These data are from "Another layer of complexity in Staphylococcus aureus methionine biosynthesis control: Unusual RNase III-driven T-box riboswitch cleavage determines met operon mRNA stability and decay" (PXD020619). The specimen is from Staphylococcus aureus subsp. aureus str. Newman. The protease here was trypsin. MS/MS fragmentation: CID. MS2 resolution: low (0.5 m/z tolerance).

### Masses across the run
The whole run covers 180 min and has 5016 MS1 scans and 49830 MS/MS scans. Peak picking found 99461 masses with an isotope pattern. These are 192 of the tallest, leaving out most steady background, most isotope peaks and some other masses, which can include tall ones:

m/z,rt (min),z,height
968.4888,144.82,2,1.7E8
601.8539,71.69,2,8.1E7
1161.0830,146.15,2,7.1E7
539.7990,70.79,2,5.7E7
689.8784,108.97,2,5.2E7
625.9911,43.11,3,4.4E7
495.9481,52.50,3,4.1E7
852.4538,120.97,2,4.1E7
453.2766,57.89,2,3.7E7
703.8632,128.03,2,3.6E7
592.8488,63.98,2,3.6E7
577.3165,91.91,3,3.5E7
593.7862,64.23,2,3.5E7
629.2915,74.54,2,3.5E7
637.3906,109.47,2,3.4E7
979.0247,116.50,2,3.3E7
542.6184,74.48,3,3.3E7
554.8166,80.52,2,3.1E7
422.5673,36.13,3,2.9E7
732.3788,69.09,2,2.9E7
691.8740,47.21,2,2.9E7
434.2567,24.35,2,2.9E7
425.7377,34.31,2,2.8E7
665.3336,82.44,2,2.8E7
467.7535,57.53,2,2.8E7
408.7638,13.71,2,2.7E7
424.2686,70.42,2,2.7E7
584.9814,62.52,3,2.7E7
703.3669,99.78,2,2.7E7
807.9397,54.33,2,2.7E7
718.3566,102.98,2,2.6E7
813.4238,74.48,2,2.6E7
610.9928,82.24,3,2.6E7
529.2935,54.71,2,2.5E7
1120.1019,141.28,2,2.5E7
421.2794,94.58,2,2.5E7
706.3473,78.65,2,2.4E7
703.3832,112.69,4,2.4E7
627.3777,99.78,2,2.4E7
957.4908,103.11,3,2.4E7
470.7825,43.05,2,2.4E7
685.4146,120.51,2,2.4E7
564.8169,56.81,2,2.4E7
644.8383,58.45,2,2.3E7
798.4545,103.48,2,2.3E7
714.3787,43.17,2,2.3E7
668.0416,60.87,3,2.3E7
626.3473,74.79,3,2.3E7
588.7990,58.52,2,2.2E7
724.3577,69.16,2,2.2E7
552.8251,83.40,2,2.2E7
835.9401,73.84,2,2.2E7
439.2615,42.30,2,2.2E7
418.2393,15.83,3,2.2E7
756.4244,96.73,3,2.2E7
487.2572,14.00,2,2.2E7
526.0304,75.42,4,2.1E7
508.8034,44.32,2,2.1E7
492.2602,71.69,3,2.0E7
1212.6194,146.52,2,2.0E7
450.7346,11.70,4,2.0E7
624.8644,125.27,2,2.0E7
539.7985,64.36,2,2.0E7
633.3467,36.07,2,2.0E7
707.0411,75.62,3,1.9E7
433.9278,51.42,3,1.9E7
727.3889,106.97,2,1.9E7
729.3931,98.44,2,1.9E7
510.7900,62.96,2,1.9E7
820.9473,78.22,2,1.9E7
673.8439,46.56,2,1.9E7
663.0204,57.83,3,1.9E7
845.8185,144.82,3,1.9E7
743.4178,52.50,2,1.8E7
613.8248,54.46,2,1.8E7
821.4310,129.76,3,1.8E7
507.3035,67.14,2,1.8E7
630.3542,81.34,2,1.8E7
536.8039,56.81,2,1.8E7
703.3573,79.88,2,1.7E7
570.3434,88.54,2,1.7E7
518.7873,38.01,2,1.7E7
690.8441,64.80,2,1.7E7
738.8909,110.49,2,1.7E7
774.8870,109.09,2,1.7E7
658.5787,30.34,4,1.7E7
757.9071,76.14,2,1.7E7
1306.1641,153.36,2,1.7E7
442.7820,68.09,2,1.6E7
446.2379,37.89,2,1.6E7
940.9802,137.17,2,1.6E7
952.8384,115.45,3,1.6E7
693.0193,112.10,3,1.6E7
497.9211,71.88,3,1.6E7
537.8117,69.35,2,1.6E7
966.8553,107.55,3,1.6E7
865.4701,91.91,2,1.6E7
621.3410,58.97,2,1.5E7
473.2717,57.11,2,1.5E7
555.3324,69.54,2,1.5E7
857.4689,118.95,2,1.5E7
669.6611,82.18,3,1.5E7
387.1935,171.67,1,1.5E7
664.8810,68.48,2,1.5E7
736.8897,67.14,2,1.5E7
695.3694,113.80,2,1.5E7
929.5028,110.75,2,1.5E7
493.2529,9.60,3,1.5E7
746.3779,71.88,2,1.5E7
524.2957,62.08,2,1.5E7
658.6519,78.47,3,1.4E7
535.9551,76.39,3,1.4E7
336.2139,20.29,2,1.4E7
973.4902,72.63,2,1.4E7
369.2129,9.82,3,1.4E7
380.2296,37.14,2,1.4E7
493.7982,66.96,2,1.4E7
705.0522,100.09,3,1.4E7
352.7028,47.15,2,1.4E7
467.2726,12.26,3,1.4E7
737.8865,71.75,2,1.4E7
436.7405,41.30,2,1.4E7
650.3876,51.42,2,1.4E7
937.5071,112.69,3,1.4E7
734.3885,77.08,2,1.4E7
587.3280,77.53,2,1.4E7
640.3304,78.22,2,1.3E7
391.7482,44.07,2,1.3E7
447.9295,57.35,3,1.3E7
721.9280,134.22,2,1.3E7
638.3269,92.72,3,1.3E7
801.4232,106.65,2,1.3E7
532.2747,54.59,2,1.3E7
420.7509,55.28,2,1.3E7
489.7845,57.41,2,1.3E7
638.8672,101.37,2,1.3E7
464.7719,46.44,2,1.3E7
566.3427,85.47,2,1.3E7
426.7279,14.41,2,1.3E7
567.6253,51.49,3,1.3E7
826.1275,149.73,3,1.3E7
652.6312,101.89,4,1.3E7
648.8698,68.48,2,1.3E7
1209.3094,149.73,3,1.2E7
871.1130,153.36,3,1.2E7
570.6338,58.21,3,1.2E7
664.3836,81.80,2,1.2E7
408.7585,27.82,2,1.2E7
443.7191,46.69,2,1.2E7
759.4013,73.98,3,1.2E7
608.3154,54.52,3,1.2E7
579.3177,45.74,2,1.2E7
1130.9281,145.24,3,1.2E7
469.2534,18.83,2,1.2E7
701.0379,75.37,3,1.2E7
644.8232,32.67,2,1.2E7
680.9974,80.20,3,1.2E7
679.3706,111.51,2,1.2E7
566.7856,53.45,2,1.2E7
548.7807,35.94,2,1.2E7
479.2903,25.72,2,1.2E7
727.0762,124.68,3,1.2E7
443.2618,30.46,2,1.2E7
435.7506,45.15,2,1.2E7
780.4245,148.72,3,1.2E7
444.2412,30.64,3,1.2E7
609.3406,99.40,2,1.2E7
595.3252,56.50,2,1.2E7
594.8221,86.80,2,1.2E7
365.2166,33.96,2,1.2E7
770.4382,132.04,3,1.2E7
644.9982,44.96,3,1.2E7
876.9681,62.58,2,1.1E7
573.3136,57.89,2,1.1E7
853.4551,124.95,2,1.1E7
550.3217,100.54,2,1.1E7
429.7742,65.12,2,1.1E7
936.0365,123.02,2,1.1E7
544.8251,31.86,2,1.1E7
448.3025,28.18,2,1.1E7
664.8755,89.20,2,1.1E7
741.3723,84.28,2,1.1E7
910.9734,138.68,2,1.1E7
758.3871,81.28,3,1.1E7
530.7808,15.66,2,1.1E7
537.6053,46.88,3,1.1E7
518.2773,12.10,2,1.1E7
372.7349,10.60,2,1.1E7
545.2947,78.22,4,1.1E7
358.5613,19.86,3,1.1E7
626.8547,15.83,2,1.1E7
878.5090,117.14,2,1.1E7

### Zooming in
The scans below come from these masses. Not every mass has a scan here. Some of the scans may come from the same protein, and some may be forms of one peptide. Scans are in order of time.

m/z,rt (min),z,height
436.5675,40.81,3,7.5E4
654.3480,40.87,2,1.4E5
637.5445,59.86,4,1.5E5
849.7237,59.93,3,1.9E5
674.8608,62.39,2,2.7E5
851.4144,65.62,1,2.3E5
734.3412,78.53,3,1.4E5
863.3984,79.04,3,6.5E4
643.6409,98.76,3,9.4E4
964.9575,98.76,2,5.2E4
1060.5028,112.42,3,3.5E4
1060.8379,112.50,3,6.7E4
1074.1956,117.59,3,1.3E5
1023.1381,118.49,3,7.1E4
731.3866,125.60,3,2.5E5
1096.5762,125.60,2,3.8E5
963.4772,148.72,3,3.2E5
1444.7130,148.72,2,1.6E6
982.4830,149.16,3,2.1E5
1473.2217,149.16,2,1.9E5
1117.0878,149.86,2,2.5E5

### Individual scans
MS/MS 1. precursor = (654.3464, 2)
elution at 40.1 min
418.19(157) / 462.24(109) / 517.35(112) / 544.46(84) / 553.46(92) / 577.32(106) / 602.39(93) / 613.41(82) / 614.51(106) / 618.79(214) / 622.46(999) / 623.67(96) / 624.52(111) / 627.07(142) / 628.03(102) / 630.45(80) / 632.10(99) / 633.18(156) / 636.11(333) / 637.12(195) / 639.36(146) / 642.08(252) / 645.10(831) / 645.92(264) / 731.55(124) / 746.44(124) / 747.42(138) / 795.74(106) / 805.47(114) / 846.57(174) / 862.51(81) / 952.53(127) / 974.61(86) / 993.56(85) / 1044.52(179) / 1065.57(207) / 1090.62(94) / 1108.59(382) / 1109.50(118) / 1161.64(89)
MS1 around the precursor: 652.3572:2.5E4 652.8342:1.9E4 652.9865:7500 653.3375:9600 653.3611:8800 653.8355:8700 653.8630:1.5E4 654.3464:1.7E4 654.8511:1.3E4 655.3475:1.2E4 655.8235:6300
ID: AKDM[Oxidation]DTIVSLAK (0.99)
Source protein: Glycine--tRNA ligase (glyQS, A6QHA8)
Ion assignments:
y4	418.19
y5	517.35
y6	630.45
y7	731.55
y8	846.57
y9	993.56
y10	1108.59
b4	462.24
b5	577.32
b10	1090.62
b11	1161.64
y6-NH3	613.41
a8	862.51
p-H2O²⁺	645.10
y10 isotope	1109.50

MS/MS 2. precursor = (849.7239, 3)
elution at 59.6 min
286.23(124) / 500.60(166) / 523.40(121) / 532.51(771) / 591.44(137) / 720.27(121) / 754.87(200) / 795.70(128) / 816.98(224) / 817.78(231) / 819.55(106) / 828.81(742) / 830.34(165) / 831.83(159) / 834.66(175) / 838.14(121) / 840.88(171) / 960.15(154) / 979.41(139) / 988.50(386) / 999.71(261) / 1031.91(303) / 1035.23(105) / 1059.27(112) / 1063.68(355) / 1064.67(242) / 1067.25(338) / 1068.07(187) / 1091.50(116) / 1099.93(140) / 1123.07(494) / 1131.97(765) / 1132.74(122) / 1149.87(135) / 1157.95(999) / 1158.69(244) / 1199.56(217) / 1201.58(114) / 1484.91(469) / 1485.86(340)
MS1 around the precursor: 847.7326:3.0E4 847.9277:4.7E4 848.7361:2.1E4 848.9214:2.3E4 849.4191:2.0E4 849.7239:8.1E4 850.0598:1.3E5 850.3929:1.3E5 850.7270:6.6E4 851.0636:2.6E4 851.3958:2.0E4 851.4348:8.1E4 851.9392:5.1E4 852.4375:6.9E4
ID: VWEASGHLNNFNDPM[Oxidation]IDNKDSK (0.90)
Source protein: Glycine--tRNA ligase (glyQS, A6QHA8)
Ion assignments:
y5	591.44
y7	819.55
y9	1063.68
y9²⁺	532.51
y12²⁺	720.27
y14²⁺	834.66
y18²⁺	1031.91
y19²⁺	1067.25
y20²⁺	1131.97
y20³⁺	754.87
y21³⁺	816.98
b2	286.23
b19²⁺	1099.93
b20²⁺	1157.95
y9 isotope	1064.67

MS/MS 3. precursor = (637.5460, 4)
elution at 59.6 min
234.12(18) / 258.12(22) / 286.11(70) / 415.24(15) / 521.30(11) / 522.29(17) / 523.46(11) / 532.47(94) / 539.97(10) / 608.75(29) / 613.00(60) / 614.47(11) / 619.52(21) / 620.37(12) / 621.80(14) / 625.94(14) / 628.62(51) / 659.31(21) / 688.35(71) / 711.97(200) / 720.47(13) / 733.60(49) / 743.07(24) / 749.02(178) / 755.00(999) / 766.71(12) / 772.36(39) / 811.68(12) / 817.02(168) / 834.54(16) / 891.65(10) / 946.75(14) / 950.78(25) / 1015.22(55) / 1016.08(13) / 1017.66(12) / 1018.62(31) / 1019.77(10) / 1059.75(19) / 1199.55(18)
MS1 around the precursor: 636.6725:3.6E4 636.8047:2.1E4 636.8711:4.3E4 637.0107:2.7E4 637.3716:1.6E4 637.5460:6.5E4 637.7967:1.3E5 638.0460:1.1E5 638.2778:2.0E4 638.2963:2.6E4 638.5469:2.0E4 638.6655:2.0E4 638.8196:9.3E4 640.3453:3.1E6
Same neutral mass as scan 2, in a different charge state and at about the same time. The peaks in common include that scan's b2, y9²⁺, y20³⁺ and y21³⁺.
ID: VWEASGHLNNFNDPM[Oxidation]IDNKDSK (0.99)
Source protein: Glycine--tRNA ligase (glyQS, A6QHA8)
Ion assignments:
y9²⁺	532.47
y17³⁺	659.31
y20³⁺	755.00
y21³⁺	817.02
b2	286.11
b11²⁺	628.62
b13²⁺	743.07
b11-H2O²⁺	619.52
a2	258.12
y19³⁺ or y12-NH3²⁺	711.97

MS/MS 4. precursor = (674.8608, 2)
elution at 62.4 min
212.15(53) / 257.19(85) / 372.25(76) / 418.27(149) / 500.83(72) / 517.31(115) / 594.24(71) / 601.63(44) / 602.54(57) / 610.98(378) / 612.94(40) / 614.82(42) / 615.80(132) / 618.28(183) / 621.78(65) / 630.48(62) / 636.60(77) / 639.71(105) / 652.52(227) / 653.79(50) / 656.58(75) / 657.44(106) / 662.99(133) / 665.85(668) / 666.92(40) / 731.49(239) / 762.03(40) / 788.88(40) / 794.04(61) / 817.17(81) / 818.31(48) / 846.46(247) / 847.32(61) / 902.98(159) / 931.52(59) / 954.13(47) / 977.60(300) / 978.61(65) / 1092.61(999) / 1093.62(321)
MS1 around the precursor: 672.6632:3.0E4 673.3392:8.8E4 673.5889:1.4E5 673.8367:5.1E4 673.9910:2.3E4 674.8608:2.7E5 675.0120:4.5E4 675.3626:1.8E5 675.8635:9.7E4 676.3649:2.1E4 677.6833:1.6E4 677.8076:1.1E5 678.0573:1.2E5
Compared with scan 1, this peptide measures about 41.03 Da heavier. The peaks in common include scan 1's y4, y5, y6, y7 and y8. Shifted by that mass: that scan's b5 to 618.28.
ID: [Carbamidomethyl]-AKDMDTIVSLAK (0.65); or AK[Carbamidomethyl]DMDTIVSLAK (0.05)
The doubt is over which residue is modified.
Source protein: Glycine--tRNA ligase (glyQS, A6QHA8), if the peptide is right
Ion assignments, assuming the first:
y4	418.27
y5	517.31
y6	630.48
y7	731.49
y8	846.46
y9	977.60
y10	1092.61
y11²⁺	610.98
b2	257.19
b3	372.25
b5	618.28
b8	931.52
p-H2O²⁺	665.85
y8 isotope	847.32
y9 isotope	978.61
y10 isotope	1093.62

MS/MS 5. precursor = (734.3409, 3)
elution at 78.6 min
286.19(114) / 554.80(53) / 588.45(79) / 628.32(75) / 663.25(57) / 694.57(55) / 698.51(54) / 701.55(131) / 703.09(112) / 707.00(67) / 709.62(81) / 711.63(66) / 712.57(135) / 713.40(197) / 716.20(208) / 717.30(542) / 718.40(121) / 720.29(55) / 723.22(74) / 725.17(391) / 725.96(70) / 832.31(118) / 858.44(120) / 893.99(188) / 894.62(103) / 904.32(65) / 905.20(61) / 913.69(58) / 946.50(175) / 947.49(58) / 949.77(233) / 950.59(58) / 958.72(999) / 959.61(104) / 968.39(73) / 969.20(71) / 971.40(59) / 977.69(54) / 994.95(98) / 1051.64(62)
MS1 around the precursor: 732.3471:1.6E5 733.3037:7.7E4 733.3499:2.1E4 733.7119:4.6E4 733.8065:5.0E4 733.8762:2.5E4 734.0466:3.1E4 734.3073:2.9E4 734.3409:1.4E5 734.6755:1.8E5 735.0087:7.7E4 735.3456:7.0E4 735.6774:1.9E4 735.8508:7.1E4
Against scan 2, the neutral mass is about 346.15 Da lighter. The peaks in common include scan 2's b2. Shifted by that mass, divided by the ion's charge: that scan's y9 to 717.30 (y6 here), y18²⁺ to 858.44 (y15²⁺ here), y19²⁺ to 893.99 (y16²⁺ here), y20²⁺ to 958.72 (y17²⁺ here), y21³⁺ to 701.55 (y18³⁺ here).
ID: VWEASGHLNNFNDPMIDNK (0.99)
Source protein: Glycine--tRNA ligase (glyQS, A6QHA8)
Ion assignments:
y6	717.30
y7	832.31
y8	946.50
y15²⁺	858.44
y16²⁺	893.99
y17²⁺	958.72
y18²⁺	1051.64
y18³⁺	701.55
b2	286.19
b10²⁺	554.80
b11²⁺	628.32
b16²⁺	913.69
y6 isotope	718.40
y8 isotope	947.49

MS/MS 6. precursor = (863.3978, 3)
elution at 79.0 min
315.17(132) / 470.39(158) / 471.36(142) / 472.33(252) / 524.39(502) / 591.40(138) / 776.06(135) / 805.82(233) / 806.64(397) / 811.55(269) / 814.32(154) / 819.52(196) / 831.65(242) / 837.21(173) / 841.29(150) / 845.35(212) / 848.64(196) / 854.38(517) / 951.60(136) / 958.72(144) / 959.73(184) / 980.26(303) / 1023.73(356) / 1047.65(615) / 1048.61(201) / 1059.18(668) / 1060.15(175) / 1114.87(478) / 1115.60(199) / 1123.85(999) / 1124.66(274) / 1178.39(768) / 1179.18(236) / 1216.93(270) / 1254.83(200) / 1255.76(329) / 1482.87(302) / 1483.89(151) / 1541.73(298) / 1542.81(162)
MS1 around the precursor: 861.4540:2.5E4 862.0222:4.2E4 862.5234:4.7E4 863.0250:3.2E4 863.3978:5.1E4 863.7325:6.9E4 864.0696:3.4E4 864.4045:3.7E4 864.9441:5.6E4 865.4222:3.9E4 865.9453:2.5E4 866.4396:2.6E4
ID: [Carbamidomethyl]-VWEASGHLNNFNDPMIDNKDSK (0.40)
Source protein: Glycine--tRNA ligase (glyQS, A6QHA8), if the peptide is right
Ion assignments:
y5	591.40
y7	819.52
y9	1047.65
y9²⁺	524.39
y16²⁺	951.60
y17²⁺	980.26
y18²⁺	1023.73
y19²⁺	1059.18
y20²⁺	1123.85
y21²⁺	1216.93
b3	472.33
b13	1541.73
b20²⁺	1178.39
a2	315.17
y9 isotope	1048.61
b13 isotope	1542.81

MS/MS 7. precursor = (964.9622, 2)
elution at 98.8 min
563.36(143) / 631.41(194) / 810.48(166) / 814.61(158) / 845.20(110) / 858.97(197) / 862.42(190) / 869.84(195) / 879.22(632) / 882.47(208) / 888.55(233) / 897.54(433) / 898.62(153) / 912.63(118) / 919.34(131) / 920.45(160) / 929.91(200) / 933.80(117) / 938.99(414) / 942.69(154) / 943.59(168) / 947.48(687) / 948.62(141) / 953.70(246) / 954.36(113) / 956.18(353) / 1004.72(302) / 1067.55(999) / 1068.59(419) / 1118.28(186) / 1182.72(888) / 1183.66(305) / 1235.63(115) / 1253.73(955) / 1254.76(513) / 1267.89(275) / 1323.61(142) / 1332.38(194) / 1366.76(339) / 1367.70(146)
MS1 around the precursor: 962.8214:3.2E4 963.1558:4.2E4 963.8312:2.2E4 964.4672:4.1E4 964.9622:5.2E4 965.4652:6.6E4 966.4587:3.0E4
ID: GDENFIADGLSFEQMKK (0.90)
Source protein: Glycine--tRNA ligase (glyQS, A6QHA8)
Ion assignments:
y6	810.48
y7	897.54
y9	1067.55
y10	1182.72
y11	1253.73
y12	1366.76
y14²⁺	814.61
y15²⁺	879.22
b5	563.36
b8	862.42
b9	919.34
y11-H2O	1235.63
p-H2O²⁺	956.18
y7 isotope	898.62
y9 isotope	1068.59
y10 isotope	1183.66
y11 isotope	1254.76
y12 isotope	1367.70

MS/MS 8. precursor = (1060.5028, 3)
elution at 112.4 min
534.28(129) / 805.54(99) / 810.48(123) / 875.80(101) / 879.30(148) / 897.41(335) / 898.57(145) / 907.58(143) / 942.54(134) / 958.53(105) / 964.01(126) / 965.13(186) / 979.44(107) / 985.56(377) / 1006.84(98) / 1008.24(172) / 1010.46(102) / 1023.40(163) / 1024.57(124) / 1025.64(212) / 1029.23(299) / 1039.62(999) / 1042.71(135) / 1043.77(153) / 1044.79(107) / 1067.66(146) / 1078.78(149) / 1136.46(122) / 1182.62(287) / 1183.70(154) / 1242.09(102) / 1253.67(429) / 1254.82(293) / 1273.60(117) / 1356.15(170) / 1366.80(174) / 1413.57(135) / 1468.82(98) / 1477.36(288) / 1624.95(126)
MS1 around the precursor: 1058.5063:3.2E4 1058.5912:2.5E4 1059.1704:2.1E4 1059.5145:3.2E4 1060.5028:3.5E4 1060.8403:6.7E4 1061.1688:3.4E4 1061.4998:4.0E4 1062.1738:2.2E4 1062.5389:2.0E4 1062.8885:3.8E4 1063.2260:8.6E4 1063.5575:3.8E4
Relative to scan 7, the neutral mass is about 1250.58 Da heavier. Shared peaks include scan 7's y6, y7, y9, y10, y11, y12 and y15²⁺.
ID: LIEDYM[Oxidation]QDVKGDENFIADGLSFEQMKK (0.99)
Source protein: Glycine--tRNA ligase (glyQS, A6QHA8)
Ion assignments:
y4	534.28
y6	810.48
y7	897.41
y8	1010.46
y9	1067.66
y10	1182.62
y11	1253.67
y12	1366.80
y15²⁺	879.30
y17²⁺	965.13
y18²⁺	1029.23
y19²⁺	1078.78
y20²⁺	1136.46
y22²⁺	1273.60
y25²⁺	1477.36
y25³⁺	985.56
b15²⁺	907.58
b16²⁺	964.01
y14-H2O²⁺	805.54
y7 isotope	898.57
y10 isotope	1183.70
y11 isotope	1254.82

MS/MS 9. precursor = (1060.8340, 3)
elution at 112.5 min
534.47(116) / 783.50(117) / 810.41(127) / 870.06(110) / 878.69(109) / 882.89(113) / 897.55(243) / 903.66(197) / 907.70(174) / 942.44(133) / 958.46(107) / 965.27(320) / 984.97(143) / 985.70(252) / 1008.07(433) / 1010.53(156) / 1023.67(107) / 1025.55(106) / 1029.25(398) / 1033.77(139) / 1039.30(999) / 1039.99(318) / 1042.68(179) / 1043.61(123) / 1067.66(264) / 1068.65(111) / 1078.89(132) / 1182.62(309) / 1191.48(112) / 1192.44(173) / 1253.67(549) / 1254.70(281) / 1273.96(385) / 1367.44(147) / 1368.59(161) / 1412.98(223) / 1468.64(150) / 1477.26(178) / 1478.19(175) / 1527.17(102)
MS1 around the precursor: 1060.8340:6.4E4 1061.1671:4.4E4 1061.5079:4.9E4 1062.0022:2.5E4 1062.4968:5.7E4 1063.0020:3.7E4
ID: LIEDYM[Oxidation]QDVKGDENFIADGLSFEQMKK picked at isotope +1 (0.55); or LIEDYM[Oxidation]Q[Deamidated]DVKGDENFIADGLSFEQMKK (0.20); or LIEDYM[Oxidation]QDVKGDEN[Deamidated]FIADGLSFEQMKK (0.20)
The extra dalton could be deamidation or an isotope peak.
Source protein: Glycine--tRNA ligase (glyQS, A6QHA8)
Ion assignments, assuming the first:
y6	810.41
y7	897.55
y8	1010.53
y9	1067.66
y10	1182.62
y11	1253.67
y17²⁺	965.27
y18²⁺	1029.25
y19²⁺	1078.89
y22²⁺	1273.96
y24²⁺	1412.98
y24³⁺	942.44
y25²⁺	1477.26
b15²⁺	907.70
y15-H2O²⁺	870.06
y4 or y9²⁺	534.47
y9 isotope	1068.65
y11 isotope	1254.70

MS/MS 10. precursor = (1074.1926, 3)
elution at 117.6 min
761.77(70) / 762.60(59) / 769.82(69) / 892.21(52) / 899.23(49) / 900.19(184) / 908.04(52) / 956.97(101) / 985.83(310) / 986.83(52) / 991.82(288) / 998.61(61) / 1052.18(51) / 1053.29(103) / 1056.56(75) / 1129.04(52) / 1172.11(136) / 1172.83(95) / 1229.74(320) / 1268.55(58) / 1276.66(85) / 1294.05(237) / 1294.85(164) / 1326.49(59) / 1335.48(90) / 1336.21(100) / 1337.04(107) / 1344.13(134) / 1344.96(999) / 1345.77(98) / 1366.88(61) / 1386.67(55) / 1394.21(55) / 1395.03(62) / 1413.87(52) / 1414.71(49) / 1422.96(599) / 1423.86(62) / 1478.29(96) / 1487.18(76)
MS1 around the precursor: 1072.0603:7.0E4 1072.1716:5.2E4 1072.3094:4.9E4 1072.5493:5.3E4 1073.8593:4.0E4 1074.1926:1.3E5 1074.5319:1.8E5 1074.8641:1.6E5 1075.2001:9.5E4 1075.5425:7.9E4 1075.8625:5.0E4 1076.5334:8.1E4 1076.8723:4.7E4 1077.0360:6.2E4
ID: TFQGVTEDSTNEIFLRP[Oxidation]ETAQGIFVNYK (0.25)
Source protein: Glycine--tRNA ligase (glyQS, A6QHA8), if the peptide is right
Ion assignments:
y15²⁺	900.19
y16²⁺	956.97
y20²⁺	1172.11
y21²⁺	1229.74
y22²⁺	1294.05
y23²⁺	1344.96
y24²⁺	1394.21
y25²⁺	1422.96
y26³⁺	991.82
y25-H2O²⁺	1413.87

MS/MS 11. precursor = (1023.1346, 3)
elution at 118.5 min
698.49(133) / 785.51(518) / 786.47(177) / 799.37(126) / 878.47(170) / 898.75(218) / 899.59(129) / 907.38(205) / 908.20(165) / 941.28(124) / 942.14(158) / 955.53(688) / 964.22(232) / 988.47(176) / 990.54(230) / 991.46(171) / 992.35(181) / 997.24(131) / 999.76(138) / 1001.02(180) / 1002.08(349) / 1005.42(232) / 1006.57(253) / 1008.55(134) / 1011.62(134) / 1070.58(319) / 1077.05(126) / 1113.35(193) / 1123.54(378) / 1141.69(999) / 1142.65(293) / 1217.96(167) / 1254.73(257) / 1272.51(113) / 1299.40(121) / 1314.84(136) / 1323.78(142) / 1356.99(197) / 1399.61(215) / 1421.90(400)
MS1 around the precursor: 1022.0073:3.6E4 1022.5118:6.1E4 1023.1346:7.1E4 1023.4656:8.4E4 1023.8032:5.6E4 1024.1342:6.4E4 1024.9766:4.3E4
Relative to scan 8, this peptide measures about 112.10 Da lighter. Recurring here: scan 8's b15²⁺. Moved by the same mass: scan 8's y6 to 698.49 (y5 here), y7 to 785.51 (y6 here), y9 to 955.53 (y8 here), y10 to 1070.58 (y9 here), y11 to 1141.69 (y10 here).
ID: LIEDYM[Oxidation]QDVKGDENFIADGLSFEQM[Oxidation]K (0.90)
Source protein: Glycine--tRNA ligase (glyQS, A6QHA8)
Ion assignments:
y5	698.49
y6	785.51
y8	955.53
y9	1070.58
y10	1141.69
y11	1254.73
y21²⁺	1217.96
y22²⁺	1299.40
y23²⁺	1356.99
b9	1123.54
b15²⁺	907.38
b17²⁺	999.76
b23²⁺	1323.78
b8-H2O	1006.57
b17-H2O²⁺	990.54
b23-H2O²⁺	1314.84
b16²⁺ or y17-H2O²⁺	964.22
y6 isotope	786.47
y10 isotope	1142.65

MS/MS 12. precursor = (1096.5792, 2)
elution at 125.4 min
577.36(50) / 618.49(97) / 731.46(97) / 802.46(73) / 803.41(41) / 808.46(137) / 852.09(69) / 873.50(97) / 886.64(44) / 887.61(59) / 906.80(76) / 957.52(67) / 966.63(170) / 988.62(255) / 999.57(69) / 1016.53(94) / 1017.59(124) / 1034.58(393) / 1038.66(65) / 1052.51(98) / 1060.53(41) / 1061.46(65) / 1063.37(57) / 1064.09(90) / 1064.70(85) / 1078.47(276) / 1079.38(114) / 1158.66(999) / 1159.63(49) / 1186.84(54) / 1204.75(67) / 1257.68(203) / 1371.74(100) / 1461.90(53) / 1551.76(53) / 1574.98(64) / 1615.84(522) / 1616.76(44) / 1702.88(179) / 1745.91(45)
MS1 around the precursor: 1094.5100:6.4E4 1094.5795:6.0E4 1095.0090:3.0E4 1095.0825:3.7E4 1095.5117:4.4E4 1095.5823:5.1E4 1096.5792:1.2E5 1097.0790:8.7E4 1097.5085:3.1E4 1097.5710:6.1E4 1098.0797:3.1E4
ID: FITQSPFNVGIDAAILM[Oxidation]NPK (0.98)
Source protein: Glycine--tRNA ligase (glyQS, A6QHA8)
Ion assignments:
y5	618.49
y6	731.46
y7	802.46
y8	873.50
y9	988.62
y11	1158.66
y12	1257.68
y13	1371.74
y15	1615.84
y15²⁺	808.46
y16	1702.88
y16²⁺	852.09
y18²⁺	966.63
b5	577.36
b9	1034.58
b11	1204.75
b14	1461.90
b15	1574.98
y18-H2O²⁺	957.52
b9-H2O	1016.53
b9-NH3	1017.59
y11 isotope	1159.63
y15 isotope	1616.76

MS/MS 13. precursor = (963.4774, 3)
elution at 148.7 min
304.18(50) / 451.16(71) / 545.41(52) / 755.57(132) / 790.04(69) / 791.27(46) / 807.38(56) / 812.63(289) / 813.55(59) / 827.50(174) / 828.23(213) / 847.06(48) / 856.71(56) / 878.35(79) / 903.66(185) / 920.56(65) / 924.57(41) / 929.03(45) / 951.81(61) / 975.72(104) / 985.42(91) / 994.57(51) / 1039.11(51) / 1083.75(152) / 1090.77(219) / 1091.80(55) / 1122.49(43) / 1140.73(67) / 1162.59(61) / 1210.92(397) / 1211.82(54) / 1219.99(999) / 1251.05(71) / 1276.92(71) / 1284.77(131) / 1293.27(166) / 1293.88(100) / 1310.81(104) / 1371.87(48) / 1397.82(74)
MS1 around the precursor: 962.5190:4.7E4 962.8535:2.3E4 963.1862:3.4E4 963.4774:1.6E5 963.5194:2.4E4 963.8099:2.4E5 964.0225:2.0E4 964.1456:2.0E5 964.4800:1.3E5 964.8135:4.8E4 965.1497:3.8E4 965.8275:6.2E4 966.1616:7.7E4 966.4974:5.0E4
ID: GFVFPGSDIYGGLSNTWDYGPLGVELK (0.99)
Source protein: Glycine--tRNA ligase (glyQS, A6QHA8)
Ion assignments:
y5	545.41
y7	755.57
y8	812.63
y9	975.72
y10	1090.77
y11	1276.92
y14²⁺	790.04
y17²⁺	903.66
y18²⁺	985.42
y23²⁺	1219.99
y24²⁺	1293.27
b3	304.18
b9	920.56
b10	1083.75
b11	1140.73
b13	1310.81
b14	1397.82
b19²⁺	1039.11
b26²⁺	1371.87
y23-H2O²⁺	1210.92
y8 isotope	813.55
y10 isotope	1091.80

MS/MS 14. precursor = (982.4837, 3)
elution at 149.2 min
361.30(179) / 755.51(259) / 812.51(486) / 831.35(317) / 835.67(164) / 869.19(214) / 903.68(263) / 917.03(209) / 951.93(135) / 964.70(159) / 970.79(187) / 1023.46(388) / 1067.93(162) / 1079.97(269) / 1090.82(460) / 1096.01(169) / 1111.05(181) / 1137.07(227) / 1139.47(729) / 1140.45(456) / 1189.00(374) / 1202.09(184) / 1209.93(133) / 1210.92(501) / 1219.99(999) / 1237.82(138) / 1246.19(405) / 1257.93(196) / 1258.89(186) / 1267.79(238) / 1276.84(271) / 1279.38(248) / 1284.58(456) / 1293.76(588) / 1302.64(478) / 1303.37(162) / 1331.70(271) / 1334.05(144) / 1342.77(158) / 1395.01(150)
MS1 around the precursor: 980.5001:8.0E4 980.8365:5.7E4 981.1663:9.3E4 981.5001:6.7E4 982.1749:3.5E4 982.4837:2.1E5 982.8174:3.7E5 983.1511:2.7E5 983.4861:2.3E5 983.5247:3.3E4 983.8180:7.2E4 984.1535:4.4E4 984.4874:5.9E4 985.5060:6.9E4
ID: [Carbamidomethyl]-GFVFPGSDIYGGLSNTWDYGPLGVELK (0.35)
Source protein: Glycine--tRNA ligase (glyQS, A6QHA8), if the peptide is right
Ion assignments:
y7	755.51
y8	812.51
y10	1090.82
y11	1276.84
y17²⁺	903.68
y23²⁺	1219.99
y25²⁺	1342.77
b3	361.30
b16²⁺	835.67
b19²⁺	1067.93
b20²⁺	1096.01
b24²⁺	1279.38

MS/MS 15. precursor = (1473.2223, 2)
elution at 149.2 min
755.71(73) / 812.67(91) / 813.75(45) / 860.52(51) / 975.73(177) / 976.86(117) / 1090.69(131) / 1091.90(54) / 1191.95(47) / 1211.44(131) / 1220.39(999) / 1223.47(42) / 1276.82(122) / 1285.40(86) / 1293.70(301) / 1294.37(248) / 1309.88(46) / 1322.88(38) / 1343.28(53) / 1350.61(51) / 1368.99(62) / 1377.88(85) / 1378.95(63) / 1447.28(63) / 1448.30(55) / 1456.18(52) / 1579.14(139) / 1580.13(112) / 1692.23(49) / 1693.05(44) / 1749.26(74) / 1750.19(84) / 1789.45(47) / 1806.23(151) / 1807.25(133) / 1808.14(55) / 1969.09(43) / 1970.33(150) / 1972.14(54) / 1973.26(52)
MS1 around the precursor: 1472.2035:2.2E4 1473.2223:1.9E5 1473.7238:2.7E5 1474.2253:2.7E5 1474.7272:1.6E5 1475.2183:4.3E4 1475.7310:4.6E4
ID: [Carbamidomethyl]-GFVFPGSDIYGGLSNTWDYGPLGVELK (0.25)
Source protein: Glycine--tRNA ligase (glyQS, A6QHA8), if the peptide is right
Ion assignments:
y7	755.71
y8	812.67
y9	975.73
y10	1090.69
y11	1276.82
y12	1377.88
y14	1579.14
y15	1692.23
y16	1749.26
y17	1806.23
y18	1969.09
y8 isotope	813.75
y9 isotope	976.86
y12 isotope	1378.95
y14 isotope	1580.13
y15 isotope	1693.05
y16 isotope	1750.19
y17 isotope	1807.25

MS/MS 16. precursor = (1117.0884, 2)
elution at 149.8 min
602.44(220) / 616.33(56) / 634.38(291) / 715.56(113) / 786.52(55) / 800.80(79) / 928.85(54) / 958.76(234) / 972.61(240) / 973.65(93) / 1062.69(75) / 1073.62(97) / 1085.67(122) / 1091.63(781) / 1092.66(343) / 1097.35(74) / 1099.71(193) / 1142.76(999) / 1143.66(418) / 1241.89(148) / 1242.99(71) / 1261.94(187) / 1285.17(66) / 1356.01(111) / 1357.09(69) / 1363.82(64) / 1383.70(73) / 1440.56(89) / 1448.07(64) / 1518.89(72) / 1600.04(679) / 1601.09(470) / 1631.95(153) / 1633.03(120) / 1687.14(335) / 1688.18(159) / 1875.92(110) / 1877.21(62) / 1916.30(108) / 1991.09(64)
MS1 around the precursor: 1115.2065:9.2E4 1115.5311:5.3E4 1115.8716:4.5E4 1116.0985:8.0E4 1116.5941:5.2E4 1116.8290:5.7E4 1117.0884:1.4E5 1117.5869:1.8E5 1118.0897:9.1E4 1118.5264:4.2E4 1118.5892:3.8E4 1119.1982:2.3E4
ID: [Carbamidomethyl]-FITQSPFNVGIDAAILMNPK (0.70)
Source protein: Glycine--tRNA ligase (glyQS, A6QHA8), if the peptide is right
Ion assignments:
y5	602.44
y6	715.56
y7	786.52
y9	972.61
y10	1085.67
y11	1142.76
y12	1241.89
y13	1356.01
y15	1600.04
y15²⁺	800.80
y16	1687.14
y18	1916.30
y18²⁺	958.76
b5	634.38
b9	1091.63
b11	1261.94
b13	1448.07
b14	1518.89
b15	1631.95
b17	1875.92
b5-H2O	616.33
b9-H2O	1073.62
y9 isotope	973.65
b9 isotope	1092.66
y11 isotope	1143.66
y12 isotope	1242.99
y13 isotope	1357.09
y15 isotope	1601.09
b15 isotope	1633.03
y16 isotope	1688.18

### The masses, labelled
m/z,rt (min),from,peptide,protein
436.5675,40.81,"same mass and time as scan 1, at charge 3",AKDM[Oxidation]DTIVSLAK,glyQS
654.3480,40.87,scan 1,AKDM[Oxidation]DTIVSLAK,glyQS
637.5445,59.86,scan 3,VWEASGHLNNFNDPM[Oxidation]IDNKDSK,glyQS
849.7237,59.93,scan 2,VWEASGHLNNFNDPM[Oxidation]IDNKDSK,glyQS
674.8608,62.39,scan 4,[Carbamidomethyl]-AKDMDTIVSLAK (uncertain),"glyQS, if the peptide is right"
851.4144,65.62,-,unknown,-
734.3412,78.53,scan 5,VWEASGHLNNFNDPMIDNK,glyQS
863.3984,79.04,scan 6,[Carbamidomethyl]-VWEASGHLNNFNDPMIDNKDSK (only a guess),"glyQS, if the peptide is right"
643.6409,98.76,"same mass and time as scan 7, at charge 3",GDENFIADGLSFEQMKK,glyQS
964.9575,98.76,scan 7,GDENFIADGLSFEQMKK,glyQS
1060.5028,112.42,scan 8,LIEDYM[Oxidation]QDVKGDENFIADGLSFEQMKK,glyQS
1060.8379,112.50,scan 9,LIEDYM[Oxidation]QDVKGDENFIADGLSFEQMKK picked at isotope +1 (uncertain),glyQS
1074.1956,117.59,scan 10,TFQGVTEDSTNEIFLRP[Oxidation]ETAQGIFVNYK (only a guess),"glyQS, if the peptide is right"
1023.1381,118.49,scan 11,LIEDYM[Oxidation]QDVKGDENFIADGLSFEQM[Oxidation]K,glyQS
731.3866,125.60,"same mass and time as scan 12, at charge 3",FITQSPFNVGIDAAILM[Oxidation]NPK,glyQS
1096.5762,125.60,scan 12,FITQSPFNVGIDAAILM[Oxidation]NPK,glyQS
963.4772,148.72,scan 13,GFVFPGSDIYGGLSNTWDYGPLGVELK,glyQS
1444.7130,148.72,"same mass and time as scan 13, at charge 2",GFVFPGSDIYGGLSNTWDYGPLGVELK,glyQS
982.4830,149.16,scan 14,[Carbamidomethyl]-GFVFPGSDIYGGLSNTWDYGPLGVELK (only a guess),"glyQS, if the peptide is right"
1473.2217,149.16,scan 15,[Carbamidomethyl]-GFVFPGSDIYGGLSNTWDYGPLGVELK (only a guess),"glyQS, if the peptide is right"
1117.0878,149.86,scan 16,[Carbamidomethyl]-FITQSPFNVGIDAAILMNPK (uncertain),"glyQS, if the peptide is right"

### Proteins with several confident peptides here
- Scans 1, 2, 3, 5, 7, 8, 9, 11, 12 and 13: 8 peptides of Glycine--tRNA ligase (glyQS, A6QHA8). These scans cover residues 2-13, 16-42, 53-94 and 102-128 of its 463 residues. Scans 4, 6, 10, 14, 15 and 16 may belong here too.